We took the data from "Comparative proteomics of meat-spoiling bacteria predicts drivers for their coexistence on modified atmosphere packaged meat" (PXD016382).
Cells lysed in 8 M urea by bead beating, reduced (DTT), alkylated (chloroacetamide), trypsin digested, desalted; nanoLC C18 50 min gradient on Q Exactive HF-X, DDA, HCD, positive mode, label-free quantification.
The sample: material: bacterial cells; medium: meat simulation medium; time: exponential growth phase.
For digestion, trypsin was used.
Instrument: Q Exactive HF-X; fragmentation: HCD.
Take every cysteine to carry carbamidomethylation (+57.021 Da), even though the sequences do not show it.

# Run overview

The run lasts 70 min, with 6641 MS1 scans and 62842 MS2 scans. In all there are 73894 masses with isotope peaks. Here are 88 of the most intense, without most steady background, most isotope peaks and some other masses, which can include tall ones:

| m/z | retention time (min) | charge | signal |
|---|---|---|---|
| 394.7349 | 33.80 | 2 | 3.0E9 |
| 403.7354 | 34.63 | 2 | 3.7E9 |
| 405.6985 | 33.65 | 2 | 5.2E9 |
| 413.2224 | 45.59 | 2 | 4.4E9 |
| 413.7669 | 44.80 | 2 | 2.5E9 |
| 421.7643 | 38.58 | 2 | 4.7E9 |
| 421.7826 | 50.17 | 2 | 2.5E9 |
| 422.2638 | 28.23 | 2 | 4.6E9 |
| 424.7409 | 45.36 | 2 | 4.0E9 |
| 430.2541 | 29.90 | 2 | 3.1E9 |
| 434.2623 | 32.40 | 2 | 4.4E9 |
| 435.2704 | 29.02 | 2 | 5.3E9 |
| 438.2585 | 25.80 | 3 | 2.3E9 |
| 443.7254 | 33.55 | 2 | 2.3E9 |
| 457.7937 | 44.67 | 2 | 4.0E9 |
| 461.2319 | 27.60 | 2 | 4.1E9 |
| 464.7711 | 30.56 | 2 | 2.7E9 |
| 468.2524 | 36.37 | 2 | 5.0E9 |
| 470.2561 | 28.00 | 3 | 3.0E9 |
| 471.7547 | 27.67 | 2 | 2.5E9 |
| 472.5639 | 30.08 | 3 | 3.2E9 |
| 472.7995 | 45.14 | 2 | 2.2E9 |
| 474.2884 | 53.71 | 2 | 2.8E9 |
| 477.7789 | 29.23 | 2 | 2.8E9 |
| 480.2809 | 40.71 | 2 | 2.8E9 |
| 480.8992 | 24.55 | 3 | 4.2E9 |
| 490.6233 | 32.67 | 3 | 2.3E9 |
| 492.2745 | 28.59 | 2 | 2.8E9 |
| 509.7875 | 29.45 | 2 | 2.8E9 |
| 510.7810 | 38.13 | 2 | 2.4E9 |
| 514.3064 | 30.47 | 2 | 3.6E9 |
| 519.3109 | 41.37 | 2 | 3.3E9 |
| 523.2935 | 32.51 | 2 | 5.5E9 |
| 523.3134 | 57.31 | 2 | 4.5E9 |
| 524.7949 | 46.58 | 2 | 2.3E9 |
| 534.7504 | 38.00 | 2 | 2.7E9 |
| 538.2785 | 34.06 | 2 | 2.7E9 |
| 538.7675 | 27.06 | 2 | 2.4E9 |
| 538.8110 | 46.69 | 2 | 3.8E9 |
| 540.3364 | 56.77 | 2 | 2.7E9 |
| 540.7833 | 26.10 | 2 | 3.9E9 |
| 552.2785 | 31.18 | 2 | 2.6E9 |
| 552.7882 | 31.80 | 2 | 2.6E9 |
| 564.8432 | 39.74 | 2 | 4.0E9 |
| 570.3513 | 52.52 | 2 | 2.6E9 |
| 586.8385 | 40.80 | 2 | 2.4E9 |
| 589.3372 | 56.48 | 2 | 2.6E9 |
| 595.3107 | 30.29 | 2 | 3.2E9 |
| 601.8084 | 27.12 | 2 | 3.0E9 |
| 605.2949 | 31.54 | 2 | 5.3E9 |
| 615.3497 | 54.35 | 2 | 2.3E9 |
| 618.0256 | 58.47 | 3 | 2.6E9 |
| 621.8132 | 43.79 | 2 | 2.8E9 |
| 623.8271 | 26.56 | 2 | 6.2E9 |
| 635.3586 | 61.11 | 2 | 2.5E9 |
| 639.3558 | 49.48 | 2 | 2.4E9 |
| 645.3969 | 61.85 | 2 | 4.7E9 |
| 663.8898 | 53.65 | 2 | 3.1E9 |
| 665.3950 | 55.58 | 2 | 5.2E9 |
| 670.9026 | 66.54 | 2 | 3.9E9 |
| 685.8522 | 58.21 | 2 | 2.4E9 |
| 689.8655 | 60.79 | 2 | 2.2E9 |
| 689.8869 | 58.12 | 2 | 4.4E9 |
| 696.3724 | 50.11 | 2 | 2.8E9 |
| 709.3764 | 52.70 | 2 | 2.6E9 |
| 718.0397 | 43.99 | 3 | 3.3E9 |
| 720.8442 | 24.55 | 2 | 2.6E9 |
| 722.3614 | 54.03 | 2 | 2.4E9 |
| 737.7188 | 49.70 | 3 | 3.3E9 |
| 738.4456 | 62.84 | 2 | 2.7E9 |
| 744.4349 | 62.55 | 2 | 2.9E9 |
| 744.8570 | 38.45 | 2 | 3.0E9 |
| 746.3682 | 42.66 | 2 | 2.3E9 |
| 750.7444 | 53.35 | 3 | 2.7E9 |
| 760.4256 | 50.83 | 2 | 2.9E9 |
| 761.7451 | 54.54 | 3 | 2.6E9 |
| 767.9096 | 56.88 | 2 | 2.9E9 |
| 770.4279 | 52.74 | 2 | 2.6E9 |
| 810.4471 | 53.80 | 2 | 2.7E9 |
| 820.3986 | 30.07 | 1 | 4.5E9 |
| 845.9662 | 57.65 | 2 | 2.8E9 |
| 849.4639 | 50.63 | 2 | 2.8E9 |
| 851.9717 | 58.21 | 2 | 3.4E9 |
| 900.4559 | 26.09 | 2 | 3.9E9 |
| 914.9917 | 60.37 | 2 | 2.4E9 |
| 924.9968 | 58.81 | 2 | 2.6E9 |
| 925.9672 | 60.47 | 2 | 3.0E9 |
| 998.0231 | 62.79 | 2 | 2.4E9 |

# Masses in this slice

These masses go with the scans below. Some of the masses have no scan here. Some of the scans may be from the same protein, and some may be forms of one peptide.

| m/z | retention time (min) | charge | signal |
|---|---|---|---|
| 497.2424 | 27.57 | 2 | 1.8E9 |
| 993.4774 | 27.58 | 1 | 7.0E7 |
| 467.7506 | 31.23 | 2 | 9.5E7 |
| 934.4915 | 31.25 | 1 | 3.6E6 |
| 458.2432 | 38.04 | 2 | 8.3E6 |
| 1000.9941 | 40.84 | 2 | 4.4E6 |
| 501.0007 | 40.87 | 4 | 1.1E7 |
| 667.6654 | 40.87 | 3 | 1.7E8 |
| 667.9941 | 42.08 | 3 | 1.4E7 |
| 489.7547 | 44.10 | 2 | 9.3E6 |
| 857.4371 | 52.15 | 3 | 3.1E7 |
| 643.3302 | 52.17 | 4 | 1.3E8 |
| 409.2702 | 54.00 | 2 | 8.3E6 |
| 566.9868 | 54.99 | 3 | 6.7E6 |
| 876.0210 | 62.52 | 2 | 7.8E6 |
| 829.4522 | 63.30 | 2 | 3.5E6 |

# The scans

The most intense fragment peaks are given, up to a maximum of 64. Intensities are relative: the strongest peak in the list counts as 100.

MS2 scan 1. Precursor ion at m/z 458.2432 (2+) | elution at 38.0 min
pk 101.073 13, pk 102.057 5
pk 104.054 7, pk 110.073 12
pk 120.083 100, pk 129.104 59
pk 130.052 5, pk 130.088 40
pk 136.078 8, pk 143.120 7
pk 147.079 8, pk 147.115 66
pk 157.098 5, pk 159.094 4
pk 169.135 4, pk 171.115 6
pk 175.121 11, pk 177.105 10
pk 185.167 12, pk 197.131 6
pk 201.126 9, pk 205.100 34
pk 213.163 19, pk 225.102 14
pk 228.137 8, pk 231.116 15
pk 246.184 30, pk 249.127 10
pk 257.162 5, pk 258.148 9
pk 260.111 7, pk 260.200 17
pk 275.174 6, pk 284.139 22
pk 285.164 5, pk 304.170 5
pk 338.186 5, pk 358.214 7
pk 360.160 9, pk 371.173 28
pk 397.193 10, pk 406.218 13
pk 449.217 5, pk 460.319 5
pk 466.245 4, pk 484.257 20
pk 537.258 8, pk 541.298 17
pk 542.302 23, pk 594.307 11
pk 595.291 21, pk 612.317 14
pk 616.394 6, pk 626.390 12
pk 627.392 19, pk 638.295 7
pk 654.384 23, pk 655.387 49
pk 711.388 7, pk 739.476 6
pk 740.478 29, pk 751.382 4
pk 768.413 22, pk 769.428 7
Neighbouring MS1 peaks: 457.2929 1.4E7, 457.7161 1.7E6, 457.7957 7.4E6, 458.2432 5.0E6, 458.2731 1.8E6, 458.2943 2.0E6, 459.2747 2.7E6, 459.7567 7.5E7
Possible identities:
- FGVQISHQ	confident, 99%
Source protein: Homoserine kinase (thrB, A0AAW9K879)
Assignments:
* 120.083 = F immonium
* 205.100 = b2
* 371.173 = y3
* 284.139 = y2
* 768.413 = y7
* 595.291 = y5-NH3
* 484.257 = y4
* 612.317 = y5
* 101.073 = Q immonium
* 110.073 = H immonium
* 594.307 = y5-H2O
* 177.105 = a2
* 147.079 = y1
* 711.388 = y6
* 304.170 = b3
* 338.186 = internal ISH
* 130.052 = y1-NH3
* 751.382 = y7-NH3
* 466.245 = y4-H2O

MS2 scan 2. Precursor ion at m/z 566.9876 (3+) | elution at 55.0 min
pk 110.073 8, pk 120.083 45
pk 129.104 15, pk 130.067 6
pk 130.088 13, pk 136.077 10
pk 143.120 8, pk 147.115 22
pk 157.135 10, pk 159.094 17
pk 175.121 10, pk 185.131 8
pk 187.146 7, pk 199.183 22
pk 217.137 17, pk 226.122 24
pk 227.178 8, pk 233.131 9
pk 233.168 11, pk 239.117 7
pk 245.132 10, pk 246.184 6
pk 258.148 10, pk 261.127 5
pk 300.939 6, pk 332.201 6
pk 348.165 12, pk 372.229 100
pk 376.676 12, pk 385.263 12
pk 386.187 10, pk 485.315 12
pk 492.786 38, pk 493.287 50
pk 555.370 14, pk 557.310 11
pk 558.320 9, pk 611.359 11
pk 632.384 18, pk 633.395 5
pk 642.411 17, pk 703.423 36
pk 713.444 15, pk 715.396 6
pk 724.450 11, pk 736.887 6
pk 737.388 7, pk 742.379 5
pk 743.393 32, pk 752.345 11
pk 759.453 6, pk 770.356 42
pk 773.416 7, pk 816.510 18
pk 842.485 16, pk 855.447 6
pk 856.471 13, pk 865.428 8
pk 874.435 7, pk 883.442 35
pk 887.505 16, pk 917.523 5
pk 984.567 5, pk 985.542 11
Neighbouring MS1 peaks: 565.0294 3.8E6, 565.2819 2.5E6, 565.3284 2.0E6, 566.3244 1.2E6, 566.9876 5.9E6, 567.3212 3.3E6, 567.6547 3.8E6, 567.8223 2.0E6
Possible identities:
- HTFPETGIIAFIPQK	confident, 99%
Source protein: Homoserine kinase (thrB, A0AAW9K879)
Assignments:
* 372.229 = y3
* 120.083 = F immonium
* 770.356 = b7
* 703.423 = y6
* 883.442 = b8
* 226.122 = internal PQ
* 147.115 = y1
* 199.183 = internal II-CO
* 632.384 = y5
* 816.510 = y7
* 217.137 = internal FP-CO
* 129.104 = y1-H2O
* 130.088 = y1-NH3
* 376.676 = b7-H2O++
* 348.165 = b6-H2O++
* 485.315 = y4
* 752.345 = b7-H2O
* 245.132 = internal FP
* 386.187 = b3
* 157.135 = internal IA-CO
* 258.148 = y2-NH3
* 185.131 = internal IA
* 865.428 = b8-H2O
* 110.073 = H immonium
* 227.178 = internal II
* 239.117 = b2
* 332.201 = internal IAF
* 855.447 = a8

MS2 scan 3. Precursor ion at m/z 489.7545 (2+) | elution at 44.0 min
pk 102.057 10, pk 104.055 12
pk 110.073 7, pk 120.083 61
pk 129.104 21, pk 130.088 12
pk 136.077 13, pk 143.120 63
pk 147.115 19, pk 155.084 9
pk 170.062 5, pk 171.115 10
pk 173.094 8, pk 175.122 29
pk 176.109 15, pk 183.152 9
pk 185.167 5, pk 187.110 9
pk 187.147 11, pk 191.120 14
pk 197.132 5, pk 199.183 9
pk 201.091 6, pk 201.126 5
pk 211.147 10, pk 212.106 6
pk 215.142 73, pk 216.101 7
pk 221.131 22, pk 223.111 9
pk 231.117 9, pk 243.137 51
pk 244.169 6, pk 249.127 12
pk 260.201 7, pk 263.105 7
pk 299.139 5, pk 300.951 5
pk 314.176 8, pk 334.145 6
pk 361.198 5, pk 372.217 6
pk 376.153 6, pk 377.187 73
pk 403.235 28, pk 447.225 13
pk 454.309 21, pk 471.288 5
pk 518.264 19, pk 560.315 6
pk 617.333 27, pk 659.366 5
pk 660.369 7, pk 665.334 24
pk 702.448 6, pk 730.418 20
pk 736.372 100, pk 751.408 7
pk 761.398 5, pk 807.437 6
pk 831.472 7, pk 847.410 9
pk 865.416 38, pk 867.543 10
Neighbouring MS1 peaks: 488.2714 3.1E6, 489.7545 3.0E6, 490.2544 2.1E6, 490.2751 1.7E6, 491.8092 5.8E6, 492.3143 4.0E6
Possible identities:
- IEAFDIDR	confident, 99%
Source protein: Homoserine kinase (thrB, A0AAW9K879)
Assignments:
* 736.372 = y6
* 215.142 = a2
* 120.083 = F immonium
* 243.137 = b2
* 865.416 = y7
* 175.122 = y1
* 403.235 = y3
* 665.334 = y5
* 518.264 = y4
* 102.057 = E immonium
* 847.410 = y7-H2O
* 314.176 = b3
* 173.094 = internal EA-CO
* 263.105 = internal FD
* 334.145 = internal AFD
* 201.091 = internal EA

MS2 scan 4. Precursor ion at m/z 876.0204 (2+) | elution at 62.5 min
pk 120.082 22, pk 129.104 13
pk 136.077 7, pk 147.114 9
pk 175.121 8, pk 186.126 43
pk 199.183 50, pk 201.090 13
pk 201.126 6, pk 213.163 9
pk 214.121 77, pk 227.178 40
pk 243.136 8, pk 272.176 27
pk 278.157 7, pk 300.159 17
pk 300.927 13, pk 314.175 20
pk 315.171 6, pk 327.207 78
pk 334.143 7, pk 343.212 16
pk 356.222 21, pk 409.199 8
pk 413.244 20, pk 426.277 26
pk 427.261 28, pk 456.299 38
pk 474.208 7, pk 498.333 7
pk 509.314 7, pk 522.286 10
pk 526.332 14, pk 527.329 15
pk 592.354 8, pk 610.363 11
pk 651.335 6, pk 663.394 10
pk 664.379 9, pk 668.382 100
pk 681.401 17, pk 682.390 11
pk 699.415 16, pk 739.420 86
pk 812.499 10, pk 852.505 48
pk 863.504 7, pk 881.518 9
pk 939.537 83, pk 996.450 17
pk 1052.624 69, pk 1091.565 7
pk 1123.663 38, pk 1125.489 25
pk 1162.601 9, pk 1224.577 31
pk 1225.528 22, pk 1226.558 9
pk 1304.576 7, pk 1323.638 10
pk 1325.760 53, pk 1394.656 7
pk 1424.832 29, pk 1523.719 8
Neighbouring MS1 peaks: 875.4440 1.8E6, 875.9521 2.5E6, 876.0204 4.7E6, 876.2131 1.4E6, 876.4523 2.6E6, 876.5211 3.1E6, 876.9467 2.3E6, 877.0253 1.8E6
Possible identities:
- NVIVTTALSLAPDLAPR	confident, 99%
Source protein: Homoserine kinase (thrB, A0AAW9K879)
Assignments:
* 668.382 = y6
* 739.420 = y7
* 939.537 = y9
* 327.207 = b3
* 214.121 = b2
* 1052.624 = y10
* 1325.760 = y13
* 852.505 = y8
* 186.126 = a2
* 1123.663 = y11
* 456.299 = y4
* 1424.832 = y14
* 272.176 = y2
* 426.277 = b4
* 681.401 = b7-H2O
* 300.159 = internal DLA
* 343.212 = y3
* 699.415 = b7
* 527.329 = b5
* 610.363 = b6-H2O
* 682.390 = b7-NH3
* 812.499 = b8
* 881.518 = b9-H2O
* 213.163 = internal VI
* 175.121 = y1
* 509.314 = b5-H2O
* 201.126 = internal VT
Probably co-isolated: LIEAVVETDEELMMK, 2+, precursor 875.45. Ions: y1 147.114, b2 227.178, y2 278.157, b3 356.222, y3 409.199, b4 427.261, y4 522.286, b5 526.332, y8 996.450, y9 1125.489, y11 1323.638, y13 1523.719

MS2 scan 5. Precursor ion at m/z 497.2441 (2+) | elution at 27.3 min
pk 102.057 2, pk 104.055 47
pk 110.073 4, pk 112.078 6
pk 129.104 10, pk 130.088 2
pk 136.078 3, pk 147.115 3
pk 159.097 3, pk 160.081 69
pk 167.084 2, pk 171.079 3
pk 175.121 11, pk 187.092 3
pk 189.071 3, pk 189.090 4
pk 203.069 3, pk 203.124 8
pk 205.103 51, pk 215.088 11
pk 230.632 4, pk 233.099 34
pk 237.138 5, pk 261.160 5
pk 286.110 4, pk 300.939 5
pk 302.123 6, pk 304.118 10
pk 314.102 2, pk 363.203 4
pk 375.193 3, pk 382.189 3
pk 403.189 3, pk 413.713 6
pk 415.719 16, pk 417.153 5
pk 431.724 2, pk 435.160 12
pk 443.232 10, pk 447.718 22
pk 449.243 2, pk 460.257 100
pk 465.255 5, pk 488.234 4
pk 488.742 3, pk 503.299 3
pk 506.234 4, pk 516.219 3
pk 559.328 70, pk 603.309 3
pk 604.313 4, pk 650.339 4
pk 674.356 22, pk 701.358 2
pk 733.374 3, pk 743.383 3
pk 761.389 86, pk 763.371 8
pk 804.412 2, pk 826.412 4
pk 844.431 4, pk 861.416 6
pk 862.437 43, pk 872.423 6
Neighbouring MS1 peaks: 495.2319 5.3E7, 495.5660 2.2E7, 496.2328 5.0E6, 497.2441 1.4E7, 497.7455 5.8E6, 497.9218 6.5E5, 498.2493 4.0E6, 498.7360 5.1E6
Possible identities:
- MTSDVPSTR	confident, 99%
Source protein: Homoserine kinase (thrB, A0AAW9K879)
Assignments:
* 460.257 = y4
* 761.389 = y7
* 559.328 = y5
* 205.103 = a2
* 104.055 = M immonium
* 862.437 = y8
* 233.099 = b2
* 674.356 = y6
* 435.160 = b4
* 215.088 = b2-H2O
* 175.121 = y1
* 304.118 = internal TSD
* 443.232 = y4-NH3
* 302.123 = b3-H2O
* 417.153 = b4-H2O
* 230.632 = y4++
* 189.090 = internal TS
* 363.203 = y3
* 488.234 = precursor-H2O++
* 844.431 = y8-H2O
* 743.383 = y7-H2O
* 403.189 = internal TSDV
* 516.219 = b5-H2O
* 171.079 = internal TS-H2O
* 203.069 = internal SD
* 431.724 = y8++

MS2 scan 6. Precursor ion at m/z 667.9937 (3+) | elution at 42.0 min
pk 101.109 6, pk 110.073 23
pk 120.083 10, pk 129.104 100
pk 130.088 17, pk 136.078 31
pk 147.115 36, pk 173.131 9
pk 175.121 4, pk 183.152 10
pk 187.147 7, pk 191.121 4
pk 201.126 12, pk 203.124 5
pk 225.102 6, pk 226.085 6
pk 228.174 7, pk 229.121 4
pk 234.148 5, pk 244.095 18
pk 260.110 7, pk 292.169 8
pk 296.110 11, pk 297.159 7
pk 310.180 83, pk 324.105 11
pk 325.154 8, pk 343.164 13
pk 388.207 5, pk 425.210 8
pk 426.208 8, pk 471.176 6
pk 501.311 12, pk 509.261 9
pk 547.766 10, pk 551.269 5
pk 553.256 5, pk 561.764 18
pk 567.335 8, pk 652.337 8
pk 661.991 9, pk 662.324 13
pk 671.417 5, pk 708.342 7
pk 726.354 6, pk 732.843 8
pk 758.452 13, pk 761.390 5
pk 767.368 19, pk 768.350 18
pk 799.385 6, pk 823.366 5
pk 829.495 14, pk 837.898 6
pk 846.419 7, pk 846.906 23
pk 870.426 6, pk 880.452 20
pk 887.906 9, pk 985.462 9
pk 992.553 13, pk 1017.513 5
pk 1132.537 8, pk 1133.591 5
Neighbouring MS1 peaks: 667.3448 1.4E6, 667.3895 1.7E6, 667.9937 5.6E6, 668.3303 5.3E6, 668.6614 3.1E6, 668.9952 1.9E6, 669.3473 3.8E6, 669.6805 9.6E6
Possible identities:
- KVCYFTAN(+0.98)HIDNIDYK	confident, 99%
Source protein: Small ribosomal subunit protein bS18 (rpsR, A0AAW9K6A3)
Assignments:
* 129.104 = y1-H2O
* 310.180 = y2
* 147.115 = y1
* 136.078 = Y immonium
* 110.073 = H immonium
* 846.906 = b14++
* 880.452 = y7
* 767.368 = y6
* 561.764 = b9++
* 130.088 = y1-NH3
* 343.164 = internal IDN
* 662.324 = precursor-NH3+++
* 201.126 = internal ID-CO
* 296.110 = internal CY-CO
* 324.105 = internal CY
* 120.083 = F immonium
* 985.462 = b8
* 887.906 = y14++
* 509.261 = y8++
* 661.991 = precursor-H2O+++
* 732.843 = b12++
* 425.210 = y3
* 1132.537 = y9
* 292.169 = y2-H2O
* 652.337 = y5
* 228.174 = b2
* 260.110 = internal VC
* 471.176 = internal CYF
* 837.898 = b14-H2O++
* 101.109 = a1
* 870.426 = b7
* 799.385 = b6
* 726.354 = y12++
* 551.269 = b4
* 1017.513 = y8
* 388.207 = b3
* 229.121 = internal ID

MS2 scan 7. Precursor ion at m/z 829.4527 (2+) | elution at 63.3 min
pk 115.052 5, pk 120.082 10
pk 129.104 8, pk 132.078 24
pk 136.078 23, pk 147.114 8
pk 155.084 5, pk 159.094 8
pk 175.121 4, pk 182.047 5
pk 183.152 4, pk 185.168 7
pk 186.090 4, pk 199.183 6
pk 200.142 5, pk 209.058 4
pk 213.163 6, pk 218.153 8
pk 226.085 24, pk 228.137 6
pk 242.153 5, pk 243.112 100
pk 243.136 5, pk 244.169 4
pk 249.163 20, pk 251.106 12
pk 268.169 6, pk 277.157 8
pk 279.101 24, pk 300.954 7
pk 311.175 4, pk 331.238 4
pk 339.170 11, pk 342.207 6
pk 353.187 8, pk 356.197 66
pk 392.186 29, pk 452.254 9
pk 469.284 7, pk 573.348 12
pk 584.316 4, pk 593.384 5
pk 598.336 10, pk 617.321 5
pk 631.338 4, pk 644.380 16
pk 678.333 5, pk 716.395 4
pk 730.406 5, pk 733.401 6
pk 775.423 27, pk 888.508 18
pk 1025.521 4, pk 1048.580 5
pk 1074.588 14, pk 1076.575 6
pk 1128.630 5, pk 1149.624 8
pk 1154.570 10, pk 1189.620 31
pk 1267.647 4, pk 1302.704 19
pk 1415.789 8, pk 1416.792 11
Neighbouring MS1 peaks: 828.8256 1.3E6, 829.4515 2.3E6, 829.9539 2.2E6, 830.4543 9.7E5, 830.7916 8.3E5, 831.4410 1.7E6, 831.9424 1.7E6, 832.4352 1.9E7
Possible identities:
- NQLIDWLMANQLAK	confident, 99%
Source protein: DNA alkylation repair protein (RAK27_13510, A0AAW9K651)
Assignments:
* 243.112 = b2
* 356.197 = b3
* 1189.620 = y10
* 775.423 = y7
* 226.085 = b2-NH3
* 1302.704 = y11
* 888.508 = y8
* 644.380 = y6
* 1074.588 = y9
* 573.348 = y5
* 339.170 = b3-NH3
* 1416.792 = y12 M+1
* 452.254 = b4-NH3
* 1415.789 = y12
* 159.094 = W immonium
* 147.114 = y1
* 218.153 = y2
* 129.104 = y1-H2O
* 469.284 = b4
* 342.207 = internal LID
* 200.142 = y2-H2O
* 242.153 = internal QL
* 186.090 = internal AN
* 584.316 = b5
* 331.238 = y3

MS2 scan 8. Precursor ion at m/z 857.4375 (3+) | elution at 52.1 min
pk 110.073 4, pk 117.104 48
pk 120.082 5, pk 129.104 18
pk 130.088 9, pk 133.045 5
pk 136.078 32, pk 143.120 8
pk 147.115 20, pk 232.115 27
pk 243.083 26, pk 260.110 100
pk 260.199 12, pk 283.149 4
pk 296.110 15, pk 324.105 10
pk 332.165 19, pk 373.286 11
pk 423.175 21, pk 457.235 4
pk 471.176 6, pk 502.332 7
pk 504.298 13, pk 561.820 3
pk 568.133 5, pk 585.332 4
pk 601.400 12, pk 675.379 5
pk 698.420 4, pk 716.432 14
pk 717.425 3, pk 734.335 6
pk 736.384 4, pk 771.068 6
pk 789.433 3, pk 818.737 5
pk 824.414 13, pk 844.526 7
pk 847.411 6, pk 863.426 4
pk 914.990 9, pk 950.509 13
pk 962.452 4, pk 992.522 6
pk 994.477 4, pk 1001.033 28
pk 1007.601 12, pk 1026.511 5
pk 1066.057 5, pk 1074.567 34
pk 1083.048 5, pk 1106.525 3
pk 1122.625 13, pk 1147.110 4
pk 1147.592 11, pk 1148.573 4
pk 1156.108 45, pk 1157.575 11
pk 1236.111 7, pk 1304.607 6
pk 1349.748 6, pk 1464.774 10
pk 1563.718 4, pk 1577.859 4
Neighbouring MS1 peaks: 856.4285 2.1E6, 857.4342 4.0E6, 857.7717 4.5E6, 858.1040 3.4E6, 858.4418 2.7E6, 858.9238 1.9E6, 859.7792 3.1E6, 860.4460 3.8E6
Possible identities:
- VCYFTANHIDNIDYKDVELLK	confident, 99%
Source protein: Small ribosomal subunit protein bS18 (rpsR, A0AAW9K6A3)
Assignments:
* 260.110 = b2
* 1156.108 = y19++
* 1074.567 = y18++
* 136.078 = Y immonium
* 1001.033 = y17++
* 232.115 = a2
* 423.175 = b3
* 147.115 = y1
* 129.104 = y1-H2O
* 296.110 = internal CY-CO
* 716.432 = y6
* 504.298 = y8++
* 950.509 = y16++
* 824.414 = y20+++
* 1122.625 = y9
* 1007.601 = y8
* 260.199 = y2
* 601.400 = y5
* 373.286 = y3
* 1147.592 = y19-NH3++
* 1464.774 = y12
* 324.105 = internal CY
* 914.990 = y15++
* 130.088 = y1-NH3
* 1236.111 = y20++
* 844.526 = y7
* 502.332 = y4
* 771.068 = y19+++
* 471.176 = internal CYF
* 992.522 = y17-NH3++
* 1349.748 = y11
* 1066.057 = y18-NH3++
* 133.045 = C(cam) immonium
* 120.082 = F immonium
* 675.379 = y11++
* 457.235 = internal DVEL
* 110.073 = H immonium
* 698.420 = y6-H2O
* 1563.718 = b13
* 1577.859 = y13
* 561.820 = y9++
* 789.433 = y13++
* 1106.525 = b9

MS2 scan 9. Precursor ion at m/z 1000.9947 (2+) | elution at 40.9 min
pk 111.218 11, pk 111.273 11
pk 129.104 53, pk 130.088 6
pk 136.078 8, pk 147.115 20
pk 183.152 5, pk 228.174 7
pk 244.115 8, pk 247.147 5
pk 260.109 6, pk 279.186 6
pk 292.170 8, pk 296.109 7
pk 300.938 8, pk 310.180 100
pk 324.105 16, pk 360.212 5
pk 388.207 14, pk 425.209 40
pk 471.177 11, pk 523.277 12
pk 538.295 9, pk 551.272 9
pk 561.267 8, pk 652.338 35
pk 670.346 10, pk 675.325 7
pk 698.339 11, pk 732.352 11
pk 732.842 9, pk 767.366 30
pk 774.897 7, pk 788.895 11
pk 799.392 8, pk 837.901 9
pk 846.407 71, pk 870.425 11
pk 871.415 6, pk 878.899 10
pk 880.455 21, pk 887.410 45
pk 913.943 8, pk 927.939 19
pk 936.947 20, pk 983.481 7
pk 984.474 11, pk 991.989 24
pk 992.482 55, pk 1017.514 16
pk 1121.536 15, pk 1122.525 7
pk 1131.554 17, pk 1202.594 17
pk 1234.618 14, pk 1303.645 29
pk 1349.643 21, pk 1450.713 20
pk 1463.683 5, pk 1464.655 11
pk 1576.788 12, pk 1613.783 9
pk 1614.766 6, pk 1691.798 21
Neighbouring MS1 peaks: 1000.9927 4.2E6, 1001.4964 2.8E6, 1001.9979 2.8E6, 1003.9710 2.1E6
Against scan 6, this peptide measures about 0.98 Da lighter. Shared peaks include scan 6's b7, y1, y2, y3, y5, y6, y7 and y8. Shifted by that mass, divided by the ion's charge: that scan's b8 to 984.474, b9++ to 561.267, b12++ to 732.352, b14++ to 846.407, y9 to 1131.554.
Possible identities:
- KVCYFTANHIDNIDYK	confident, 99%
Source protein: Small ribosomal subunit protein bS18 (rpsR, A0AAW9K6A3)
Assignments:
* 310.180 = y2
* 846.407 = b14++
* 992.482 = precursor-NH3++
* 129.104 = y1-H2O
* 887.410 = y14++
* 425.209 = y3
* 652.338 = y5
* 767.366 = y6
* 1303.645 = y11
* 991.989 = precursor-H2O++
* 1349.643 = b11
* 880.455 = y7
* 1691.798 = b14
* 147.115 = y1
* 936.947 = y15++
* 1450.713 = y12
* 927.939 = b15++
* 1131.554 = y9
* 1202.594 = y10
* 324.105 = internal CY
* 1017.514 = y8
* 1121.536 = b9
* 1234.618 = b10
* 388.207 = b3
* 1576.788 = b13
* 523.277 = a4
* 788.895 = b13++
* 698.339 = b5
* 471.177 = internal CYF
* 984.474 = b8
* 870.425 = b7
* 732.352 = b12++
* 670.346 = a5
* 878.899 = y14-NH3++
* 837.901 = b14-NH3++
* 1613.783 = y13
* 551.272 = b4
* 538.295 = y4
* 799.392 = b6
* 136.078 = Y immonium
* 292.170 = y2-H2O
* 561.267 = b9++
* 675.325 = b11++
* 296.109 = internal CY-CO
* 228.174 = b2
* 260.109 = internal VC
* 130.088 = y1-NH3
* 1463.683 = b12
* 360.212 = a3

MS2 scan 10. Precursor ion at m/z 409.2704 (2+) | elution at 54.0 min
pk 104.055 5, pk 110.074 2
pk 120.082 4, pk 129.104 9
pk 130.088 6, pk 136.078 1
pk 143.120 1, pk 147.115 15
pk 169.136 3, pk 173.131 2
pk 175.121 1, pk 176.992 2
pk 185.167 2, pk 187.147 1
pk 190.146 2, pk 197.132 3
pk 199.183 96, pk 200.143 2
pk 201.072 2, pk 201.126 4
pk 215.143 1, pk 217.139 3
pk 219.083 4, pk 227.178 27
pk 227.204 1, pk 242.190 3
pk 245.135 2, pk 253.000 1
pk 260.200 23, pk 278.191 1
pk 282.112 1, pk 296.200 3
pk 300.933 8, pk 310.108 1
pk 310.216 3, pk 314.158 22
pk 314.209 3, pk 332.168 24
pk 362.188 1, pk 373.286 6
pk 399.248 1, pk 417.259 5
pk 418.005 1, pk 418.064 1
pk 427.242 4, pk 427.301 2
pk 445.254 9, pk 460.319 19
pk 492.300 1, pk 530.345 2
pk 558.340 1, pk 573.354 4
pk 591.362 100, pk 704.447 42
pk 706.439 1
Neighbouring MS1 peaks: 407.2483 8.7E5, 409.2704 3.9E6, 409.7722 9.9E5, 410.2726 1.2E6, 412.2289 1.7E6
Possible identities:
- LLMSLLK	confident, 99%
Source protein: Homoserine kinase (thrB, A0AAW9K879)
Assignments:
* 591.362 = y5
* 199.183 = a2
* 704.447 = y6
* 227.178 = b2
* 332.168 = internal LMS
* 260.200 = y2
* 314.158 = internal LMS-H2O
* 460.319 = y4
* 147.115 = y1
* 129.104 = y1-H2O
* 445.254 = b4
* 373.286 = y3
* 130.088 = y1-NH3
* 417.259 = a4
* 104.055 = M immonium
* 427.242 = b4-H2O
* 573.354 = y5-H2O
* 201.126 = internal SL
* 219.083 = internal MS
* 314.209 = internal SLL
* 242.190 = y2-H2O
* 296.200 = internal SLL-H2O
* 217.139 = internal LM-CO
* 201.072 = internal MS-H2O
* 245.135 = internal LM
* 173.131 = internal SL-CO
* 530.345 = a5
* 558.340 = b5

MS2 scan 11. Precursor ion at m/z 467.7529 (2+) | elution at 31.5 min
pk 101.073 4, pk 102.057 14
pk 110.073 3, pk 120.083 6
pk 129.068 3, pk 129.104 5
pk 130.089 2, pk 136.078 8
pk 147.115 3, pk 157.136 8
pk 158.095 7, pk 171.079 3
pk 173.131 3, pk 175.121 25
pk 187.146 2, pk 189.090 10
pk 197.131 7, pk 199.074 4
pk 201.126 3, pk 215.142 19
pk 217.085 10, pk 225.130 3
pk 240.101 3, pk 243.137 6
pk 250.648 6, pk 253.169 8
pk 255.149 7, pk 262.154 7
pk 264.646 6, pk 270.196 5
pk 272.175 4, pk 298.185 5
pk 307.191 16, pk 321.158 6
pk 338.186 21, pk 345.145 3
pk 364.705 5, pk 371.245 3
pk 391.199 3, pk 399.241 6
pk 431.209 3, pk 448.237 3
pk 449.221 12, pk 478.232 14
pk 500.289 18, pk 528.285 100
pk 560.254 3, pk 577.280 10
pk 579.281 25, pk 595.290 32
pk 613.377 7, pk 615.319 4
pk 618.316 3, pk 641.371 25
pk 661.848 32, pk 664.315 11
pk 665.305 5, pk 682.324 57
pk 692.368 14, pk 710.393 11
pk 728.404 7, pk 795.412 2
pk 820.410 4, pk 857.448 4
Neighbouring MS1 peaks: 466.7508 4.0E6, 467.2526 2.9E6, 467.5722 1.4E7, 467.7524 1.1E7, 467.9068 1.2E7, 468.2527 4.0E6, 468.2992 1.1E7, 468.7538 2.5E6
Possible identities:
- ELLTSESR	confident, 99%
Source protein: Homoserine kinase (thrB, A0AAW9K879)
Assignments:
* 175.121 = y1
* 579.281 = y5
* 215.142 = a2
* 692.368 = y6
* 102.057 = a1
* 478.232 = y4
* 262.154 = y2
* 158.095 = y1-NH3
* 243.137 = b2
* 391.199 = y3

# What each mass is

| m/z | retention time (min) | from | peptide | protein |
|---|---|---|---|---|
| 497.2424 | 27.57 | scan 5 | MTSDVPSTR | thrB |
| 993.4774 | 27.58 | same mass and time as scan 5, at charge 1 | MTSDVPSTR | thrB |
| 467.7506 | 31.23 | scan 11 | ELLTSESR | thrB |
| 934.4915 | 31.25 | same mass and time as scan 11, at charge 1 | ELLTSESR | thrB |
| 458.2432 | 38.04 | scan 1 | FGVQISHQ | thrB |
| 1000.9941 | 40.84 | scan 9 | KVCYFTANHIDNIDYK | rpsR |
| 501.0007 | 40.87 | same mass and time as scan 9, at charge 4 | KVCYFTANHIDNIDYK | rpsR |
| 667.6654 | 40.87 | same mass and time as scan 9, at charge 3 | KVCYFTANHIDNIDYK | rpsR |
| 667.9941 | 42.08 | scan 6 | KVCYFTAN(+0.98)HIDNIDYK | rpsR |
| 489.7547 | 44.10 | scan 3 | IEAFDIDR | thrB |
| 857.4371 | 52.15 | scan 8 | VCYFTANHIDNIDYKDVELLK | rpsR |
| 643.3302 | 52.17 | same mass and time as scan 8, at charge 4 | VCYFTANHIDNIDYKDVELLK | rpsR |
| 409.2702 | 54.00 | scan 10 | LLMSLLK | thrB |
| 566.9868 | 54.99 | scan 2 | HTFPETGIIAFIPQK | thrB |
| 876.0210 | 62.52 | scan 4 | NVIVTTALSLAPDLAPR | thrB |
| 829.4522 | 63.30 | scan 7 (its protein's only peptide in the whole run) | NQLIDWLMANQLAK | DNA alkylation repair protein (A0AAW9K651) (rests on one peptide) |

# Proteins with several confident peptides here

- Scans 1, 2, 3, 4, 5, 10 and 11: 7 peptides of Homoserine kinase (thrB, A0AAW9K879). These scans cover residues 55-71, 75-83, 149-171, 261-267 and 275-290 of its 290 residues.
- Scans 6, 8 and 9: 2 peptides of Small ribosomal subunit protein bS18 (rpsR, A0AAW9K6A3). These scans cover residues 13-34 of its 78 residues.